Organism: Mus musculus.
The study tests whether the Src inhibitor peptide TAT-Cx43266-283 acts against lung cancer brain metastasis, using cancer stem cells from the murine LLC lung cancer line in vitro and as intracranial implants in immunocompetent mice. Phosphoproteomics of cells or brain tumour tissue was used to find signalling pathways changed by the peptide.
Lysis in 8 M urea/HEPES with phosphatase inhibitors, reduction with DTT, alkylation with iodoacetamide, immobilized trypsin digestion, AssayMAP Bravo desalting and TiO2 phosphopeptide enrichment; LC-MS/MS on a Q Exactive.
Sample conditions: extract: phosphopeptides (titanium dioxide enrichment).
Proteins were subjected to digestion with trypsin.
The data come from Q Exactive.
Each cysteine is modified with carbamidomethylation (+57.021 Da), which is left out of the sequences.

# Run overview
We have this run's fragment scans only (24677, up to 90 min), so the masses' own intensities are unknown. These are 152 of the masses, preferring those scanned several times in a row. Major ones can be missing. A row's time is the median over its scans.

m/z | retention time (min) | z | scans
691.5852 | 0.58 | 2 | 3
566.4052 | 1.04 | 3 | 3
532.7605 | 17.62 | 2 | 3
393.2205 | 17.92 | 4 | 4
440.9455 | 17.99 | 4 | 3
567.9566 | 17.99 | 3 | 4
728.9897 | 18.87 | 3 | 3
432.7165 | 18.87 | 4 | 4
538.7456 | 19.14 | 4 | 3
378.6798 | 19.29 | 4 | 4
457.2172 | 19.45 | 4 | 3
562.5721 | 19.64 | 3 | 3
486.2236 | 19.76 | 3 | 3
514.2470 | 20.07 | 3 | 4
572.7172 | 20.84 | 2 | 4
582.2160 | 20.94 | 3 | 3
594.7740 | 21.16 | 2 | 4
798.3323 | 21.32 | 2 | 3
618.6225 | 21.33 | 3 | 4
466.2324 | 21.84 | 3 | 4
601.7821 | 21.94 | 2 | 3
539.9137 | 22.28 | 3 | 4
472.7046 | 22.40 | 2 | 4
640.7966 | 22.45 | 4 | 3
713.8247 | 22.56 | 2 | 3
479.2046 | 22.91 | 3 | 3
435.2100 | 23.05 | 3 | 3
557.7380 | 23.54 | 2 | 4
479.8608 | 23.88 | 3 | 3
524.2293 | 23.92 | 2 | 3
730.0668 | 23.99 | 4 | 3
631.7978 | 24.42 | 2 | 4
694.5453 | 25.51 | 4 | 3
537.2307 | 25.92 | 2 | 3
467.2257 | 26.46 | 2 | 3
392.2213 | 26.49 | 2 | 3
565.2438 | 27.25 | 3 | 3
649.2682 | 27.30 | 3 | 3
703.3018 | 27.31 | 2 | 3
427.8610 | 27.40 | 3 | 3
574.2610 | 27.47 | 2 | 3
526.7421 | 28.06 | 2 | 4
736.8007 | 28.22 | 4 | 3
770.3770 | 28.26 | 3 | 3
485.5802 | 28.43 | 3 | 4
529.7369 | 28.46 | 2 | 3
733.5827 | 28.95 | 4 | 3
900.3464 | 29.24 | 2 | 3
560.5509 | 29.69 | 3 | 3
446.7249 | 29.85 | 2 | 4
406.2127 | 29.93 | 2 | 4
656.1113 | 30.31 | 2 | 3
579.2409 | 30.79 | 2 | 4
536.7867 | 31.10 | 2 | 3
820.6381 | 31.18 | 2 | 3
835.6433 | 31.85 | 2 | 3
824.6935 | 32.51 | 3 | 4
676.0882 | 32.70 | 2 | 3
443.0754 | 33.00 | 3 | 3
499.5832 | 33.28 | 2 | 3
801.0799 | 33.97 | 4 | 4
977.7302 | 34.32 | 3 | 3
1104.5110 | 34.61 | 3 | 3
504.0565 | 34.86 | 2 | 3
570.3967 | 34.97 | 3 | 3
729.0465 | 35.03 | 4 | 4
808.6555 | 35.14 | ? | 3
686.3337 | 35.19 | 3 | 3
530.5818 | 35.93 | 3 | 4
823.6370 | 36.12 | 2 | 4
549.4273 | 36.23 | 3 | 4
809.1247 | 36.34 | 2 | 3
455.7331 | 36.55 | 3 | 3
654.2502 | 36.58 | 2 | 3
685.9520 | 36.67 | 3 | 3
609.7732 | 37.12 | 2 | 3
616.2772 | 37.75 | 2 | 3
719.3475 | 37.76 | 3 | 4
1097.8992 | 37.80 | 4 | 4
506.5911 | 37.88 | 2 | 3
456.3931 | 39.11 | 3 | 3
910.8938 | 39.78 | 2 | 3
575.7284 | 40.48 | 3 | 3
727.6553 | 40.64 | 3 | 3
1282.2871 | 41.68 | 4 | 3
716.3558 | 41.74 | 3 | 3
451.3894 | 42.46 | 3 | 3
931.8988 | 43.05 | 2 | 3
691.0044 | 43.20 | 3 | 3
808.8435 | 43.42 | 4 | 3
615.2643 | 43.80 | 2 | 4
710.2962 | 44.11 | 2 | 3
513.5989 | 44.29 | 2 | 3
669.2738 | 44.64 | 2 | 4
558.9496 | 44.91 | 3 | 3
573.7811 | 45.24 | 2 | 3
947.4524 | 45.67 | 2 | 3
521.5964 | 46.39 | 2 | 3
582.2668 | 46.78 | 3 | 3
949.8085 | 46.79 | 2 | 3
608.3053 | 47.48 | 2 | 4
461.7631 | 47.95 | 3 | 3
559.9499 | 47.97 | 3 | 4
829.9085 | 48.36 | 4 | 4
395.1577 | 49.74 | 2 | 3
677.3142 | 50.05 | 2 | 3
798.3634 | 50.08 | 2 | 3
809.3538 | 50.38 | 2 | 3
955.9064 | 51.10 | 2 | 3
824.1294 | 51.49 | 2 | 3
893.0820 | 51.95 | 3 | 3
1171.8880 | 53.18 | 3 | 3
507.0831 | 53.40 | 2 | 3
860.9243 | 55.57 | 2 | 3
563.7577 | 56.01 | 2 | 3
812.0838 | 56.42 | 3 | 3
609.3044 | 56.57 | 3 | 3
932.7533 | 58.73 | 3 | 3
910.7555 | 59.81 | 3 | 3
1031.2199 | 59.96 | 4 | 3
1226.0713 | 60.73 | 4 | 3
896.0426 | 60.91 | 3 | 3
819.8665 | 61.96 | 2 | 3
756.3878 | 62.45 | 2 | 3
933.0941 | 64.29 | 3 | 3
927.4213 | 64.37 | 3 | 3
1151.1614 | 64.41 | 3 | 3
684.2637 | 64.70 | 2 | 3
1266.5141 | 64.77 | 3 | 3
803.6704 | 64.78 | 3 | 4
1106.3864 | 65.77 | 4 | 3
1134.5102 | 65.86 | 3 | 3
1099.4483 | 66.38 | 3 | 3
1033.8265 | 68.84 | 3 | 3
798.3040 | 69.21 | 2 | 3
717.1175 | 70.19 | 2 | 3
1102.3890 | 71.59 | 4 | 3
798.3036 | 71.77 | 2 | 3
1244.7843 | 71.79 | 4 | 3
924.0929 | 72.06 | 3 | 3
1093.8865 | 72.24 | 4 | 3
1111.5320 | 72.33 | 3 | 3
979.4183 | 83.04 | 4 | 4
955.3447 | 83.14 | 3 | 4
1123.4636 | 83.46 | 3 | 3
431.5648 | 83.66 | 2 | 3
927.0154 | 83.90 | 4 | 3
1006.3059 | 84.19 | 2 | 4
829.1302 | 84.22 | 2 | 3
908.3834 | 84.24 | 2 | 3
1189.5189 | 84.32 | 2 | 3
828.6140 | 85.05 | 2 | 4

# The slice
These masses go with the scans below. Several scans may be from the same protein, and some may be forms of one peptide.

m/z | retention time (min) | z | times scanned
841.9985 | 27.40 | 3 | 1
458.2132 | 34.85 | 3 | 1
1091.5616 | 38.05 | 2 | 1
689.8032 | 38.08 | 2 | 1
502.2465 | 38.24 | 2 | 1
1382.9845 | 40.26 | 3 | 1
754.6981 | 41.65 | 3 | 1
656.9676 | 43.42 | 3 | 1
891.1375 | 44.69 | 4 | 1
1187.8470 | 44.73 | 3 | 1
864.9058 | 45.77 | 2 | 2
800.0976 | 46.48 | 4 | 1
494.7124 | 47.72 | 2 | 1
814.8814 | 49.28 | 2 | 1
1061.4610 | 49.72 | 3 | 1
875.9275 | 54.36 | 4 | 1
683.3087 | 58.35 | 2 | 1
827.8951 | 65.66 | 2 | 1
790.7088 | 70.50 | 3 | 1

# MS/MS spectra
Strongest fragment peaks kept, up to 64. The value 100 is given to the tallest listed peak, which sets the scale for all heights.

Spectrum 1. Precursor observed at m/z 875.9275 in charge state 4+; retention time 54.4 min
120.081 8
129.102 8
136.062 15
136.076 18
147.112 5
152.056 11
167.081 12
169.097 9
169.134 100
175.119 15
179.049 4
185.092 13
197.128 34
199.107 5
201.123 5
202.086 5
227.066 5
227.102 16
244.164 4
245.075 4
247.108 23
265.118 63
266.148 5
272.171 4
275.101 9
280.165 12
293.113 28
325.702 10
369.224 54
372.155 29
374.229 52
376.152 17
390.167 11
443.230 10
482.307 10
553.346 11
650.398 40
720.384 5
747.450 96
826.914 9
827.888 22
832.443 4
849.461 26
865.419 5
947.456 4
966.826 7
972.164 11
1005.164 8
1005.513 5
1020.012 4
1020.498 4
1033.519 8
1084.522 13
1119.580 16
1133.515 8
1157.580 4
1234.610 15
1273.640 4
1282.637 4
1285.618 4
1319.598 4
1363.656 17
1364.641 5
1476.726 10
Rank 1: EYPVPS(ph)LPTRQSPLQNHLEDNEEPPALPPR
Est. probability: 0.45
Could also be: EYPVPSLPTRQS(ph)PLQNHLEDNEEPPALPPR (0.40)
The fragments leave the site open.
From: Hematopoietic lineage cell-specific protein (Hcls1, P49710)
Peak assignments under the best match:
  136.08 imm. Y
  167.08 int(SP-H2O)
  169.10 int(PA)
  169.13 int(PV-CO)
  175.12 y1
  185.09 int(SP)
  197.13 int(PV)
  199.11 int(PT)
  227.07 int(ED-H2O)
  227.10 int(EP)
  245.08 int(ED)
  265.12 a2
  266.15 int(PPA)
  272.17 y2
  275.10 b2-H2O
  293.11 b2
  325.70 y6 2+
  369.22 y3
  372.16 b3-H2O
  374.23 y7 2+
  390.17 b3
  482.31 y4
  553.35 y5
  650.40 y6
  747.45 y7
  1033.52 y18 2+
  1119.58 y10
  1234.61 y11
  1363.66 y12
  1476.73 y13

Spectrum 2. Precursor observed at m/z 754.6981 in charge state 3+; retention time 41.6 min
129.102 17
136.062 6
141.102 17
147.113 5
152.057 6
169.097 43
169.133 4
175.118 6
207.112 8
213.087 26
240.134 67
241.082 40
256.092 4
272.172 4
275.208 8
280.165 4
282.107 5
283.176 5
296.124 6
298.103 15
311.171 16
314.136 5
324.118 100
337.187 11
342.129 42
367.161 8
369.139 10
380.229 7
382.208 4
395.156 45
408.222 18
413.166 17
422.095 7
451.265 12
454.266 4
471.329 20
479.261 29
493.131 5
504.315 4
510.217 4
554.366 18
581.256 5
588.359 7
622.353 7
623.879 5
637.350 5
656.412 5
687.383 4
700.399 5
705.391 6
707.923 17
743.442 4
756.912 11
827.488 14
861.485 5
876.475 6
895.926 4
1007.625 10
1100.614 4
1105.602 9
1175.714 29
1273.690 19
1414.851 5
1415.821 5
Rank 1: (ac)-S(ph)ETAPAAPAAPAPVEKT(ph)PVKK
Est. probability: 0.95
From: Histone H1.3 (H1-3, P43277)
Peak assignments:
  129.10 y1-H2O
  147.11 y1
  240.13 int(APA)
  241.08 b2-H3PO4
  275.21 y2
  311.17 int(APAA)
  337.19 int(PAAP)
  342.13 b3-H3PO4
  382.21 y6-NH3 2+
  408.22 int(PAAPA)
  413.17 b4-H3PO4
  422.10 b3-H2O
  454.27 int(PVEK)
  471.33 y4
  479.26 int(PAAPAA)
  493.13 b4-H2O
  504.32 y9-H3PO4 2+
  510.22 b5-H3PO4
  554.37 y5-H3PO4
  581.26 b6-H3PO4
  588.36 y11-H3PO4 2+
  622.35 int(PAPVEK)
  623.88 y12-H3PO4 2+
  637.35 y11 2+
  707.92 y14-H3PO4 2+
  743.44 y15-H3PO4 2+
  756.91 y14 2+
  827.49 y17-H3PO4 2+
  876.48 y17 2+
  895.93 b18-H3PO4 2+
  1007.63 y9-H3PO4
  1105.60 y9
  1175.71 y11-H3PO4
  1273.69 y11
  1414.85 y14-H3PO4

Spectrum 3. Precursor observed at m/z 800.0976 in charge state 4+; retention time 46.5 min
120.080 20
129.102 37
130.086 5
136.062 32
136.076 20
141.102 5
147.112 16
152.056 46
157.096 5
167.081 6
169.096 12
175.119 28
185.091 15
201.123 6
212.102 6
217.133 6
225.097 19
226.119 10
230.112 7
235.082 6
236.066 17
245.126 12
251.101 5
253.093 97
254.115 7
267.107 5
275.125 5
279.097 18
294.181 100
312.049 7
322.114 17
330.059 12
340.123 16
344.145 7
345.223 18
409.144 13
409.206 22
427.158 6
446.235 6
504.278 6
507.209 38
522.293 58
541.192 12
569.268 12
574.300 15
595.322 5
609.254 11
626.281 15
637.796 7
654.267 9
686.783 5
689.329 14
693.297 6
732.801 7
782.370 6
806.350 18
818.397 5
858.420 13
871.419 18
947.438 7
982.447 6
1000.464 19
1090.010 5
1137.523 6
Rank 1: DHSSPFYSPSHNGLLADHHES(ph)LDNDVAR
Est. probability: 0.90
From: PALM2-AKAP2 fusion protein (Pakap, O54931)
Peak assignments:
  120.08 imm. F
  136.08 imm. Y
  175.12 y1
  225.10 a2
  235.08 b2-H2O
  253.09 b2
  322.11 b3-H2O
  340.12 b3
  345.22 y3
  409.14 b4-H2O
  427.16 b4
  569.27 y10-H3PO4 2+
  574.30 y5
  609.25 y10-H2O 2+
  637.80 y11-H3PO4 2+
  686.78 y11 2+
  689.33 y6
  871.42 y8-H3PO4
  982.45 y26 3+
  1000.46 y9-H3PO4
  1090.01 y20-H3PO4 2+
  1137.52 y10-H3PO4

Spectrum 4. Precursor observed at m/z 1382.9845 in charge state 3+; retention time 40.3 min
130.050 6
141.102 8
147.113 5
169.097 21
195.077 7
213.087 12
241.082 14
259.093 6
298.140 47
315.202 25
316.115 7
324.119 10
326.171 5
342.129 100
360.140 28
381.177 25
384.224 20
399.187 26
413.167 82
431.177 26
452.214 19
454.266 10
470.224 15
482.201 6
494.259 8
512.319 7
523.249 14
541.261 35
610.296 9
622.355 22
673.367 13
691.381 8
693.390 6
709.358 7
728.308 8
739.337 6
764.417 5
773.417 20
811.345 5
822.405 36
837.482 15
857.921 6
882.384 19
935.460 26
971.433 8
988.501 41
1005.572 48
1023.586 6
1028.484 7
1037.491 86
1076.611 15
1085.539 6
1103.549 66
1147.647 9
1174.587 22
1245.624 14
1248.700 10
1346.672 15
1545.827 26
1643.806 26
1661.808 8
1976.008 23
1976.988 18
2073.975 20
Rank 1: unknown

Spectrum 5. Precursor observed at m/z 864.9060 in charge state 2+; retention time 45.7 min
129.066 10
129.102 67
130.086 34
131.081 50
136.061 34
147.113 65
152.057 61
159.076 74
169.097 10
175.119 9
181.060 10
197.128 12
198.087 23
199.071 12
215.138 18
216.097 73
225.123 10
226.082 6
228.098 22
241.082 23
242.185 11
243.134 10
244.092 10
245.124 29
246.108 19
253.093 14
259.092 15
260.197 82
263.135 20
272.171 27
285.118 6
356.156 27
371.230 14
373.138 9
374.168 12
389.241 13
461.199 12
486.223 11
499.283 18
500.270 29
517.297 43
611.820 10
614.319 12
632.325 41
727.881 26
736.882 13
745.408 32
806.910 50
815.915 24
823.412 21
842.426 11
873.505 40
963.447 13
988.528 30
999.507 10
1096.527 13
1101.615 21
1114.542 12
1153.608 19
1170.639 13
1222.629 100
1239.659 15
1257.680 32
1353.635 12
Rank 1: SASQSS(ph)LDKLDQELK
Est. probability: 0.98
From: Isoform 2 of C-Jun-amino-terminal kinase-interacting protein 4 (Spag9, Q58A65-2) (or a close relative)
Peak assignments:
  129.10 y1-H2O
  130.09 y1-NH3
  131.08 a2
  147.11 y1
  159.08 b2
  198.09 int(SQ-H2O)
  215.14 int(EL-CO)
  216.10 int(SQ)
  225.12 int(EL-H2O)
  228.10 b3-H2O
  242.19 y2-H2O
  243.13 int(EL)
  244.09 int(DQ)
  246.11 b3
  260.20 y2
  356.16 b4-H2O
  371.23 y3-H2O
  373.14 int(DQE)
  374.17 b4
  389.24 y3
  461.20 b5
  486.22 int(LDQE)
  499.28 y4-H2O
  500.27 y4-NH3
  517.30 y4
  614.32 y5-H2O
  632.33 y5
  736.88 y13-H3PO4 2+
  745.41 y6
  815.92 precursor-H3PO4 2+
  873.51 y7
  988.53 y8
  999.51 b10-H3PO4
  1101.62 y9
  1114.54 b11-H3PO4
  1170.64 y10-H3PO4

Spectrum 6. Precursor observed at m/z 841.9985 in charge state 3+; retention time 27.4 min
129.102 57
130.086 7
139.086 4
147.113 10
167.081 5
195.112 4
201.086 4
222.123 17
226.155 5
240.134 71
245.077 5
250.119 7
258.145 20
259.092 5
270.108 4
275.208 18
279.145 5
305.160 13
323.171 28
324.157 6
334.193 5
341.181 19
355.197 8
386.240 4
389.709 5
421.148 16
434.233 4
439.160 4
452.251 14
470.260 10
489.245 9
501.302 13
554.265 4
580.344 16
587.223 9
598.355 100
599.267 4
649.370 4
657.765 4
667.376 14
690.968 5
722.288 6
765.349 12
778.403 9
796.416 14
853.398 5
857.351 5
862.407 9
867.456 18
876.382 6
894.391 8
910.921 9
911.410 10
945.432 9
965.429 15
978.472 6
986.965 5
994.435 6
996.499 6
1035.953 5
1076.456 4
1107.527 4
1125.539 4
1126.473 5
Rank 1: IY(ph)CCGAGVAADTEMTTRMAAS(ph)K
Est. probability: 0.25
Could also be: IYCCGAGVAADT(ph)EMTTRMAAS(ph)K (0.20)
The fragments leave the site open.
From: Proteasome subunit beta type-10 (Psmb10, O35955), if the peptide is right
Peak assignments under the best match:
  129.10 y1-H2O
  130.09 y1-NH3
  147.11 y1
  439.16 y4-NH3
  489.25 y5-H3PO4
  554.27 y10-H3PO4 2+
  587.22 y5
  945.43 y8
  978.47 y9-H3PO4
  1076.46 y9
  1107.53 y10-H3PO4

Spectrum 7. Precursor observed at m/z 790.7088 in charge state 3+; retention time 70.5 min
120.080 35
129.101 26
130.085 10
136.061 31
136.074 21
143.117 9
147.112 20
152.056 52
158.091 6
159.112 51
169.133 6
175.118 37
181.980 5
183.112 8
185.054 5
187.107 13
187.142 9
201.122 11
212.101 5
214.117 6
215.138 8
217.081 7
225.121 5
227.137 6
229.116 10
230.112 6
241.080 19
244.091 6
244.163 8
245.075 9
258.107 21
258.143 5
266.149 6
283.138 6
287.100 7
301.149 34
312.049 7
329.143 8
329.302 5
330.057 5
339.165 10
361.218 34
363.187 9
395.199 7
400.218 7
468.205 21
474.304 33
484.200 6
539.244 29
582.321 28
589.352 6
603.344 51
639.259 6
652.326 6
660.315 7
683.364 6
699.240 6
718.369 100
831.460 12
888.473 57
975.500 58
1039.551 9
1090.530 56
Rank 1: SVNVS(ph)LTQEELDSGLDELSVR
Est. probability: 0.85
Could also be: SVNVSLT(ph)QEELDSGLDELSVR (0.15)
The fragments leave the site open.
From: PALM2-AKAP2 fusion protein (Pakap, O54931)
Peak assignments under the best match:
  158.09 y1-NH3
  159.11 a2
  175.12 y1
  183.11 int(LS-H2O)
  187.11 b2
  187.14 int(LT-CO)
  201.12 int(LS)
  212.10 int(TQ-H2O)
  214.12 int(VN)
  215.14 int(LT)
  217.08 int(DE-CO)
  229.12 int(LD)
  230.11 int(TQ)
  245.08 int(DE)
  258.11 int(QE)
  258.14 int(SGL)
  283.14 b3-H2O
  301.15 b3
  361.22 y3
  400.22 b4
  474.30 y4
  582.32 b6-H3PO4
  603.34 y5
  683.36 b7-H3PO4
  718.37 y6
  831.46 y7
  888.47 y8
  975.50 y9
  1090.53 y10

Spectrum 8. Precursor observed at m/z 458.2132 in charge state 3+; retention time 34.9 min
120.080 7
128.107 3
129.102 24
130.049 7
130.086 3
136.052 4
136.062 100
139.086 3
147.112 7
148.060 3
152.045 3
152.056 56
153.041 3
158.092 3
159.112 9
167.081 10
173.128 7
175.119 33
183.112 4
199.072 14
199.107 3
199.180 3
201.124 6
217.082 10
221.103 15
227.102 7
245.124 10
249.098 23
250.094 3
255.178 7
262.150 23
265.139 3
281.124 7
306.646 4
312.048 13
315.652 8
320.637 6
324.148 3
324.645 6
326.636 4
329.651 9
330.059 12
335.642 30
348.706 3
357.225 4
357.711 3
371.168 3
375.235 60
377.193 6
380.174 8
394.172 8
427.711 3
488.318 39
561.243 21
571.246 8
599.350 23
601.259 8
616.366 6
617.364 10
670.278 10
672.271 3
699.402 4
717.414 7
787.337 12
Rank 1: (pyro)-QHKDS(ph)PEILSR
Est. probability: 0.99
From: Alsin (Als2, Q920R0)
Peak assignments:
  158.09 y1-NH3
  173.13 int(LS-CO)
  175.12 y1
  183.11 int(LS-H2O)
  199.11 int(PE-CO)
  201.12 int(LS)
  221.10 a2
  227.10 int(PE)
  245.12 y2-NH3
  249.10 b2
  262.15 y2
  281.12 b5-H3PO4 2+
  329.65 b6-H3PO4 2+
  348.71 y6-H2O 2+
  357.23 y3-H2O
  357.71 y6 2+
  375.24 y3
  377.19 b3
  394.17 b7-H3PO4 2+
  488.32 y4
  561.24 b5-H3PO4
  599.35 y5-H2O
  617.36 y5
  787.34 b7-H3PO4

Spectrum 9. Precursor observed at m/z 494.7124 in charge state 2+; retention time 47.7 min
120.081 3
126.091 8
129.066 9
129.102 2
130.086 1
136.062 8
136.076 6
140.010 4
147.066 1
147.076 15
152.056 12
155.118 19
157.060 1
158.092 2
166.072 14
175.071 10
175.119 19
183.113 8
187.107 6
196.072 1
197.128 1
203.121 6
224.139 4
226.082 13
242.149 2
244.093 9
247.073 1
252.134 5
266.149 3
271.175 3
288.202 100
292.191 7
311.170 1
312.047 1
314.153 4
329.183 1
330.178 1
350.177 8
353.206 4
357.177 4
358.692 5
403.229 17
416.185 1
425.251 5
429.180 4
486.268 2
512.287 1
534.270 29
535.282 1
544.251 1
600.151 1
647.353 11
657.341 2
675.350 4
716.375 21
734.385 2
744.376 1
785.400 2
Rank 1: SSS(ph)LMDIR
Est. probability: 0.95
From: Alsin (Als2, Q920R0)
Peak assignments:
  147.08 a2
  157.06 b2-H2O
  158.09 y1-NH3
  175.07 b2
  175.12 y1
  244.09 b3-H3PO4
  247.07 int(MD)
  271.18 y2-NH3
  288.20 y2
  357.18 b4-H3PO4
  358.69 y6-H3PO4 2+
  403.23 y3
  534.27 y4
  647.35 y5
  716.38 y6-H3PO4

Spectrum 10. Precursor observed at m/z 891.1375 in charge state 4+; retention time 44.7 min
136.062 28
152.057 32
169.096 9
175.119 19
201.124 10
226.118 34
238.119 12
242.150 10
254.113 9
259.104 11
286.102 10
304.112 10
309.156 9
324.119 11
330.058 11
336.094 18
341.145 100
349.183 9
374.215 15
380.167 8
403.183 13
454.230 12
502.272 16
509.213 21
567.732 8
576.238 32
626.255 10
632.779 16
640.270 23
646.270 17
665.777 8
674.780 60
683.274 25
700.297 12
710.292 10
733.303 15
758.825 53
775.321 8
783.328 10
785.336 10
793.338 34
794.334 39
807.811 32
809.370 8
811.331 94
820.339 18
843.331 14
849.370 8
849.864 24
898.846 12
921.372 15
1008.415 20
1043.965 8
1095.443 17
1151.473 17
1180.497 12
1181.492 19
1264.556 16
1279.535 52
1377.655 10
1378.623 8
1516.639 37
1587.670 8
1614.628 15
Rank 1: ANGHSTDQPQDLLGNSLQAPAS(ph)PSSSTSSHCSSR
Est. probability: 0.99
From: PALM2-AKAP2 fusion protein (Pakap, O54931)
Peak assignments:
  169.10 int(AP)
  175.12 y1
  201.12 int(SL)
  226.12 int(QP)
  242.15 int(LQ)
  259.10 int(GNS)
  286.10 int(STD-H2O)
  304.11 int(STD)
  336.09 int(PAS(ph))
  341.15 int(DQP)
  349.18 y3
  380.17 b4
  454.23 int(PQDL)
  509.21 y4
  576.24 b11 2+
  632.78 b12 2+
  640.27 y12 2+
  646.27 y5
  674.78 y13-H3PO4 2+
  683.27 b7
  710.29 y14-H3PO4 2+
  733.30 y6
  758.83 y15-H3PO4 2+
  807.81 y15 2+
  809.37 b16-H2O 2+
  811.33 b8
  820.34 y7
  843.33 y16 2+
  898.85 y17-NH3 2+
  1008.42 y9
  1043.97 y21-H3PO4 2+
  1095.44 y10
  1151.47 b11
  1264.56 b12
  1279.54 y12
  1516.64 y15-H3PO4
  1587.67 y16-H3PO4
  1614.63 y15

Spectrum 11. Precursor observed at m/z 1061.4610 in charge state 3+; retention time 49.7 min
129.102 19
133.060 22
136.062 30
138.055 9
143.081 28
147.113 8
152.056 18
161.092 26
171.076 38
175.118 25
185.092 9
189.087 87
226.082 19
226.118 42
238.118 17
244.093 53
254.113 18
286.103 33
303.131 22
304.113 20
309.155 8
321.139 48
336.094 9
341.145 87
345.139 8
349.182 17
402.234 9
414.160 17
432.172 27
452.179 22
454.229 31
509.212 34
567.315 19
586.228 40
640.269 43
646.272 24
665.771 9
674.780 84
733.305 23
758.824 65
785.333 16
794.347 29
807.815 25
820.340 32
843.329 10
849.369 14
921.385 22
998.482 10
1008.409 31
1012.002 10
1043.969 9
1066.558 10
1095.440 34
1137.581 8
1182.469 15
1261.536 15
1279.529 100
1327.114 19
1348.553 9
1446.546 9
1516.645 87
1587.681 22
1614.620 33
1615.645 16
Against scan 10, this peptide measures about 379.16 Da lighter. The peaks in common include scan 10's y7, y9, y10, y12, y12 2+, y15, y15 2+ and y16 2+. Shifted by that mass: scan 10's b7 to 304.11 (b3 here), b8 to 432.17 (b4 here).
Rank 1: STDQPQDLLGNSLQAPAS(ph)PSSSTSSHCSSR
Est. probability: 0.99
From: PALM2-AKAP2 fusion protein (Pakap, O54931)
Peak assignments:
  161.09 a2
  171.08 b2-H2O
  175.12 y1
  185.09 int(PS)
  189.09 b2
  226.12 int(QP)
  244.09 int(DQ)
  286.10 b3-H2O
  304.11 b3
  336.09 int(PAS(ph))
  341.15 int(DQP)
  345.14 int(TDQ)
  349.18 y3
  414.16 b4-H2O
  432.17 b4
  454.23 int(PQDL)
  509.21 y4
  567.32 int(PQDLL)
  640.27 y12 2+
  646.27 y5
  674.78 y13-H3PO4 2+
  733.31 y6
  758.82 y15-H3PO4 2+
  794.35 y16-H3PO4 2+
  807.82 y15 2+
  820.34 y7
  843.33 y16 2+
  921.39 y8
  998.48 b9
  1008.41 y9
  1043.97 y21-H3PO4 2+
  1095.44 y10
  1182.47 y11
  1261.54 y12-H2O
  1279.53 y12
  1327.11 y26-H3PO4 2+
  1348.55 y13-H3PO4
  1446.55 y13
  1516.65 y15-H3PO4
  1587.68 y16-H3PO4
  1614.62 y15

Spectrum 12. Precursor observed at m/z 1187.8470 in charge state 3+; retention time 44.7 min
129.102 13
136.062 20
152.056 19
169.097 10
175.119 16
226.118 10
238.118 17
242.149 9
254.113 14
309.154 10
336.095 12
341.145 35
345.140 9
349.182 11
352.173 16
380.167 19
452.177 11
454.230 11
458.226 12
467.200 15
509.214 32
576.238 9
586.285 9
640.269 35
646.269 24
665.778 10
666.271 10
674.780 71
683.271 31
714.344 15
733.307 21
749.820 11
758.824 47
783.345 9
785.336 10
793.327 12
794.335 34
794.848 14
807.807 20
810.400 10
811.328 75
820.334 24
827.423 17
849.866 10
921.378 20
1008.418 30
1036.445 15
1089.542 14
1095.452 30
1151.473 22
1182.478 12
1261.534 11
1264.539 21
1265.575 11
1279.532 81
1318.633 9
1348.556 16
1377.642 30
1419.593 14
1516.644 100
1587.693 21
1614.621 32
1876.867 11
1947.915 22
The same neutral mass as scan 10, at another charge and at about the same time. The peaks in common include scan 10's y6, y7, y9, y10, y12, y12 2+, y15 and y15 2+.
Rank 1: ANGHSTDQPQDLLGNSLQAPAS(ph)PSSSTSSHCSSR
Est. probability: 0.99
From: PALM2-AKAP2 fusion protein (Pakap, O54931)
Peak assignments:
  169.10 int(AP)
  175.12 y1
  226.12 int(QP)
  242.15 int(LQ)
  336.10 int(PAS(ph))
  341.15 int(DQP)
  345.14 int(TDQ)
  349.18 y3
  352.17 a4
  380.17 b4
  454.23 int(PQDL)
  467.20 b5
  509.21 y4
  576.24 b11 2+
  640.27 y12 2+
  646.27 y5
  674.78 y13-H3PO4 2+
  683.27 b7
  733.31 y6
  758.82 y15-H3PO4 2+
  793.33 b8-H2O
  794.34 y16-H3PO4 2+
  807.81 y15 2+
  811.33 b8
  820.33 y7
  921.38 y8
  1008.42 y9
  1036.45 b10
  1095.45 y10
  1151.47 b11
  1182.48 y11
  1261.53 y12-H2O
  1264.54 b12
  1279.53 y12
  1348.56 y13-H3PO4
  1377.64 b13
  1419.59 y14-H3PO4
  1516.64 y15-H3PO4
  1587.69 y16-H3PO4
  1614.62 y15
  1876.87 b18
  1947.92 b19

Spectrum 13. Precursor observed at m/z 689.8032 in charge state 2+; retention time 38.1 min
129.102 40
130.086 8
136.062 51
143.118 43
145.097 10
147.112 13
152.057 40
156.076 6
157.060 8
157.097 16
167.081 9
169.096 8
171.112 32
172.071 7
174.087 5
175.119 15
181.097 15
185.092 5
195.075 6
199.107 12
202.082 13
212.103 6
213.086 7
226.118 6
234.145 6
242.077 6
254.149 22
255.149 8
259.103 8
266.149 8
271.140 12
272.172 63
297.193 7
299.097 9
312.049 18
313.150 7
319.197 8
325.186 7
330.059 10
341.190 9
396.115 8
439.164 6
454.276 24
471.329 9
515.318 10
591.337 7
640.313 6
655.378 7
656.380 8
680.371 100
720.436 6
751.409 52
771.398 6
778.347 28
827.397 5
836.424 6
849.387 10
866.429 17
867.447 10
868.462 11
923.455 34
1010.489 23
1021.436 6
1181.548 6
Rank 1: VGNSGDAPELS(ph)PR
Est. probability: 0.99
From: Leucine zipper protein 1 (Luzp1, Q8R4U7)
Peak assignments:
  129.10 a2
  157.10 b2
  169.10 int(AP)
  172.07 int(GN)
  174.09 int(NS-CO)
  175.12 y1
  202.08 int(NS)
  259.10 int(GNS)
  271.14 b3
  272.17 y2
  341.19 y3-H3PO4
  454.28 y4-H3PO4
  680.37 y6-H3PO4
  751.41 y7-H3PO4
  778.35 y6
  849.39 y7
  866.43 y8-H3PO4
  923.46 y9-H3PO4
  1010.49 y10-H3PO4
  1021.44 y9
  1181.55 y12-H3PO4

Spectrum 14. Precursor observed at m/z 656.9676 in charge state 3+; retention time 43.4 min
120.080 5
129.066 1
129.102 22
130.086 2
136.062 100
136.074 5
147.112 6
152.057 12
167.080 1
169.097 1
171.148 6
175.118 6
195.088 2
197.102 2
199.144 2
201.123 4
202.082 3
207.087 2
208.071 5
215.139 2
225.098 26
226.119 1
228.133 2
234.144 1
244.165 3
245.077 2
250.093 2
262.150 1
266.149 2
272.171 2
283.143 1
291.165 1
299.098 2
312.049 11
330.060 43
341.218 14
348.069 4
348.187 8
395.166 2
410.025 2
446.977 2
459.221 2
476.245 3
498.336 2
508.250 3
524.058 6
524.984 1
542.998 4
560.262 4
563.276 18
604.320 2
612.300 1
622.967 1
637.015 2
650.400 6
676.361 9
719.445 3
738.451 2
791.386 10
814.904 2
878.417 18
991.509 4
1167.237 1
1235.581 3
Rank 1: SHTS(ph)LKDELSDISQGGSK
Est. probability: 0.65
Could also be: SHT(ph)SLKDELSDISQGGSK (0.30)
The fragments leave the site open.
From: Isoform 2 of C-Jun-amino-terminal kinase-interacting protein 4 (Spag9, Q58A65-2) (or a close relative)
Peak assignments under the best match:
  129.10 y1-H2O
  130.09 y1-NH3
  147.11 y1
  197.10 a2
  202.08 int(GGS)
  207.09 b2-H2O
  225.10 b2
  234.14 y2
  291.17 y3
  348.19 y4
  395.17 b4-H3PO4
  459.22 y5-NH3
  476.25 y5
  508.25 b5-H3PO4
  563.28 y6
  676.36 y7
  791.39 y8
  878.42 y9
  991.51 y10
  1235.58 y12

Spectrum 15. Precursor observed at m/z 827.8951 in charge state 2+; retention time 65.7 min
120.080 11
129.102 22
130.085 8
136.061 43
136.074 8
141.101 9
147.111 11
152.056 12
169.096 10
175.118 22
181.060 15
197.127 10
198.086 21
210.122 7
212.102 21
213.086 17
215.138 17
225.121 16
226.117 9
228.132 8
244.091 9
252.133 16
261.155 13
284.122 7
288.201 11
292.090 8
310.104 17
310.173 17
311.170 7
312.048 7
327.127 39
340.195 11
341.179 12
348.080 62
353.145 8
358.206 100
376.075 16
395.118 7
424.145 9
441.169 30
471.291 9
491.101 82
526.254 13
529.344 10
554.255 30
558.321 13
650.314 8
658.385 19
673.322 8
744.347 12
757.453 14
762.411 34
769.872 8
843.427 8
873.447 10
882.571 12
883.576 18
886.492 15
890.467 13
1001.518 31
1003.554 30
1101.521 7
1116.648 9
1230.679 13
Rank 1: S(ph)QENILQGFSLPNK
Est. probability: 0.99
From: Leucine zipper protein 1 (Luzp1, Q8R4U7)
Peak assignments:
  120.08 imm. F
  129.10 y1-H2O
  130.09 y1-NH3
  147.11 y1
  198.09 b2-H3PO4
  261.16 y2
  327.13 b3-H3PO4
  340.20 y3-H2O
  341.18 y3-NH3
  358.21 y3
  441.17 b4-H3PO4
  471.29 y4
  554.26 b5-H3PO4
  558.32 y5
  762.41 y7
  873.45 y8-NH3
  890.47 y8
  1003.55 y9
  1116.65 y10
  1230.68 y11

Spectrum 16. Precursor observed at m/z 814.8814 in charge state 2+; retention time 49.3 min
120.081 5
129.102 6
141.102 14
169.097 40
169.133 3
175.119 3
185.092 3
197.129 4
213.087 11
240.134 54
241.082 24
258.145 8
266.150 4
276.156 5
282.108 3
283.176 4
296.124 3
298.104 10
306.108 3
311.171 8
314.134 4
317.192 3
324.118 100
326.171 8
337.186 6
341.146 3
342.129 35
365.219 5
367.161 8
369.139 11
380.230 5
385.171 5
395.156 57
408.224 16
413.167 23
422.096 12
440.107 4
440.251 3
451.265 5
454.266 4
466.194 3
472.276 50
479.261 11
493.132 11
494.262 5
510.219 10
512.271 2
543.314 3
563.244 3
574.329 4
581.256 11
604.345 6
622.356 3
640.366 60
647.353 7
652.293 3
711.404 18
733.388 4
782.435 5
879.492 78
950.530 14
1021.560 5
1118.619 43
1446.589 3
Relative to scan 2, the neutral mass is about 633.32 Da lighter. Moved by the same mass, divided by the ion's charge: that scan's y9 to 472.28 (y4 here), y11 to 640.37 (y6 here), y14 2+ to 440.25 (y9 2+ here).
Rank 1: (ac)-S(ph)ETAPAAPAAPAPVEK
Est. probability: 0.90
Could also be: (ac)-SET(ph)APAAPAAPAPVEK (0.05)
The fragments leave the site open.
From: Histone H1.3 (H1-3, P43277)
Peak assignments under the best match:
  129.10 y1-H2O
  141.10 int(AP-CO)
  169.10 int(AP)
  169.13 int(PV-CO)
  197.13 int(PV)
  240.13 int(APA)
  241.08 b2-H3PO4
  258.15 y2-H2O
  266.15 int(PAP)
  276.16 y2
  311.17 int(APAA)
  326.17 int(PVE)
  337.19 int(PAAP)
  342.13 b3-H3PO4
  365.22 int(PAPV)
  408.22 int(PAAPA)
  413.17 b4-H3PO4
  422.10 b3-H2O
  440.11 b3
  440.25 y9 2+
  454.27 y4-H2O
  472.28 y4
  479.26 int(PAAPAA)
  493.13 b4-H2O
  494.26 int(PAPVE)
  510.22 b5-H3PO4
  543.31 y5
  581.26 b6-H3PO4
  622.36 y6-H2O
  640.37 y6
  652.29 b7-H3PO4
  711.40 y7
  782.44 y8
  879.49 y9
  950.53 y10
  1021.56 y11
  1118.62 y12

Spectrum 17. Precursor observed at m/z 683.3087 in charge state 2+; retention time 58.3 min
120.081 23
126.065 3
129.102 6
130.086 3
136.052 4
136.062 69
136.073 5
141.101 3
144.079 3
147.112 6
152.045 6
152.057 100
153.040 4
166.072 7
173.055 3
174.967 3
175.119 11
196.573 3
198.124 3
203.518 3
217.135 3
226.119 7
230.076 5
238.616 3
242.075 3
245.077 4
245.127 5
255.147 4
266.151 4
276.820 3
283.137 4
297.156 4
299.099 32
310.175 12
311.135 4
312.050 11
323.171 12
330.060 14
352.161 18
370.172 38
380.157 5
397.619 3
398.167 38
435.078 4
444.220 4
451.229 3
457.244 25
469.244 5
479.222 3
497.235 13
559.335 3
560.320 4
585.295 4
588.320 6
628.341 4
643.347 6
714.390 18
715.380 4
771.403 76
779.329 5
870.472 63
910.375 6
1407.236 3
Rank 1: DGGS(ph)VVGASVFYK
Est. probability: 0.99
From: Isoform 2 of C-Jun-amino-terminal kinase-interacting protein 4 (Spag9, Q58A65-2) (or a close relative)
Peak assignments:
  120.08 imm. F
  129.10 y1-H2O
  130.09 y1-NH3
  136.07 imm. Y
  147.11 y1
  173.06 b2
  230.08 b3
  299.10 b4-H3PO4
  310.18 y2
  398.17 b5-H3PO4
  457.24 y3
  497.24 b6-H3PO4
  643.35 y5
  771.40 y7
  870.47 y8

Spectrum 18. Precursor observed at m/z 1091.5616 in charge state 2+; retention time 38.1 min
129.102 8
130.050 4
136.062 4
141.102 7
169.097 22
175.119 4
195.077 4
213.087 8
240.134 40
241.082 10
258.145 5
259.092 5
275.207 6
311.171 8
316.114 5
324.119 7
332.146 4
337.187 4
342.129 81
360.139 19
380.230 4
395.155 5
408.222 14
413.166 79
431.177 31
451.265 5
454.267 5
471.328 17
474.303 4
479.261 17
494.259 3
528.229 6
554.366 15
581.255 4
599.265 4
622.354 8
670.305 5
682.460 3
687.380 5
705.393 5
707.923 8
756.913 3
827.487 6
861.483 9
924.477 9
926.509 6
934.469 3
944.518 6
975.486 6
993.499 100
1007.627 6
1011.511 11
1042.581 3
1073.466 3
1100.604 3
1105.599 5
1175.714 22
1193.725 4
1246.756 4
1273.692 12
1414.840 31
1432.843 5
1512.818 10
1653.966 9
Compared with scan 2, this peptide measures about 79.96 Da lighter. Recurring here: that scan's y2, y4, y9, y11 and y14 2+.
Rank 1: (ac)-SETAPAAPAAPAPVEKT(ph)PVKK
Est. probability: 0.99
From: Histone H1.3 (H1-3, P43277)
Peak assignments:
  129.10 y1-H2O
  130.05 b1
  141.10 int(AP-CO)
  169.10 int(AP)
  240.13 int(APA)
  241.08 b2-H2O
  258.15 int(EK)
  259.09 b2
  275.21 y2
  311.17 int(APAA)
  332.15 a3
  337.19 int(PAAP)
  342.13 b3-H2O
  360.14 b3
  408.22 int(PAAPA)
  413.17 b4-H2O
  431.18 b4
  454.27 int(PVEK)
  471.33 y4
  479.26 int(PAAPAA)
  494.26 int(PAPVE)
  528.23 b5
  554.37 y5-H3PO4
  581.26 b6-H2O
  599.27 b6
  622.35 int(PAPVEK)
  670.31 b7
  682.46 y6-H3PO4
  707.92 y14-H3PO4 2+
  756.91 y14 2+
  827.49 y17-H3PO4 2+
  1007.63 y9-H3PO4
  1042.58 precursor-H3PO4 2+
  1105.60 y9
  1175.71 y11-H3PO4
  1246.76 y12-H3PO4
  1273.69 y11
  1414.84 y14-H3PO4
  1512.82 y14
  1653.97 y17-H3PO4

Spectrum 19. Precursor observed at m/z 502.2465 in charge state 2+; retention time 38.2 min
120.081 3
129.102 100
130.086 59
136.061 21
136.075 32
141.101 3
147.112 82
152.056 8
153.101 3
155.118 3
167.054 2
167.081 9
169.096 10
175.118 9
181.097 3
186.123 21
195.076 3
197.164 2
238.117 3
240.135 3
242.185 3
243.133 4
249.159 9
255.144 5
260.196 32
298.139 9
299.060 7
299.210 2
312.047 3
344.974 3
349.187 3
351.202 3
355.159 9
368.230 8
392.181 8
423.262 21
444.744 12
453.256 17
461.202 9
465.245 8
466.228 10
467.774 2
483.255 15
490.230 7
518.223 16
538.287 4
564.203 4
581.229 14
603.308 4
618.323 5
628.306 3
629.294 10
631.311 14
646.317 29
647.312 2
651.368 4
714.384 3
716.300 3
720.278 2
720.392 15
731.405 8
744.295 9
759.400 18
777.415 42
Rank 1: KGS(ph)LDYLK
Est. probability: 0.99
From: Leucine zipper protein 1 (Luzp1, Q8R4U7)
Peak assignments:
  129.10 y1-H2O
  130.09 y1-NH3
  136.08 imm. Y
  147.11 y1
  169.10 b2-NH3
  186.12 b2
  242.19 y2-H2O
  255.14 b3-H3PO4
  260.20 y2
  368.23 b4-H3PO4
  392.18 int(LDY)
  423.26 y3
  453.26 precursor-H3PO4 2+
  483.26 b5-H3PO4
  538.29 y4
  564.20 b5-NH3
  581.23 b5
  646.32 b6-H3PO4
  651.37 y5
  716.30 a6
  720.39 y6-H3PO4
  744.30 b6
  759.40 b7-H3PO4
  777.42 y7-H3PO4

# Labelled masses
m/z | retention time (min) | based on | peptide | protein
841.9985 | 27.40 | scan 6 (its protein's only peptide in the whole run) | IY(ph)CCGAGVAADTEMTTRMAAS(ph)K (only a guess) | Psmb10, if the peptide is right (rests on one peptide)
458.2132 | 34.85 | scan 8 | (pyro)-QHKDS(ph)PEILSR | Als2
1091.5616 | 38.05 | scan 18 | (ac)-SETAPAAPAAPAPVEKT(ph)PVKK | H1-3
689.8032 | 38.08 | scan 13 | VGNSGDAPELS(ph)PR | Luzp1
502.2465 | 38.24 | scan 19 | KGS(ph)LDYLK | Luzp1
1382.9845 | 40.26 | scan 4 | not assigned | -
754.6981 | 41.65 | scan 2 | (ac)-S(ph)ETAPAAPAAPAPVEKT(ph)PVKK | H1-3
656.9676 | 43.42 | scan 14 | SHTS(ph)LKDELSDISQGGSK (site uncertain) | Spag9 (or a close relative)
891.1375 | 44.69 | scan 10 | ANGHSTDQPQDLLGNSLQAPAS(ph)PSSSTSSHCSSR | Pakap
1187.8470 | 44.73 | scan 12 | ANGHSTDQPQDLLGNSLQAPAS(ph)PSSSTSSHCSSR | Pakap
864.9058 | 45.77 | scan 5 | SASQSS(ph)LDKLDQELK | Spag9 (or a close relative)
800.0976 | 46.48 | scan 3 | DHSSPFYSPSHNGLLADHHES(ph)LDNDVAR | Pakap
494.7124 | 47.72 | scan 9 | SSS(ph)LMDIR | Als2
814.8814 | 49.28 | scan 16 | (ac)-S(ph)ETAPAAPAAPAPVEK (site uncertain) | H1-3
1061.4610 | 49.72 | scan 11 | STDQPQDLLGNSLQAPAS(ph)PSSSTSSHCSSR | Pakap
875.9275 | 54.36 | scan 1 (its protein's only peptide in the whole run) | EYPVPS(ph)LPTRQSPLQNHLEDNEEPPALPPR (site uncertain) | Hcls1 (rests on one peptide)
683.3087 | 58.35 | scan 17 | DGGS(ph)VVGASVFYK | Spag9 (or a close relative)
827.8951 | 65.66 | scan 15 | S(ph)QENILQGFSLPNK | Luzp1
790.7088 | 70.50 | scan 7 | SVNVS(ph)LTQEELDSGLDELSVR (site uncertain) | Pakap

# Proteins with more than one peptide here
- Scans 2, 16 and 18: 2 peptides of Histone H1.3 (H1-3, P43277). These scans cover residues 2-22 of its 221 residues.
- Scans 3, 7, 10, 11 and 12: 4 peptides of PALM2-AKAP2 fusion protein (Pakap, O54931). These scans cover residues 220-247, 327-360 and 678-698 of its 1089 residues.
- Scans 5, 14 and 17: 3 peptides of Isoform 2 of C-Jun-amino-terminal kinase-interacting protein 4 (Spag9, Q58A65-2). These scans cover residues 242-259, 688-700 and 714-728 of its 1307 residues. Each could also come from a close relative.
- Scans 8 and 9: 2 peptides of Alsin (Als2, Q920R0). These scans cover residues 458-465 and 1325-1335 of its 1651 residues.
- Scans 13, 15 and 19: 3 peptides of Leucine zipper protein 1 (Luzp1, Q8R4U7). These scans cover residues 259-266, 612-625 and 972-984 of its 1068 residues.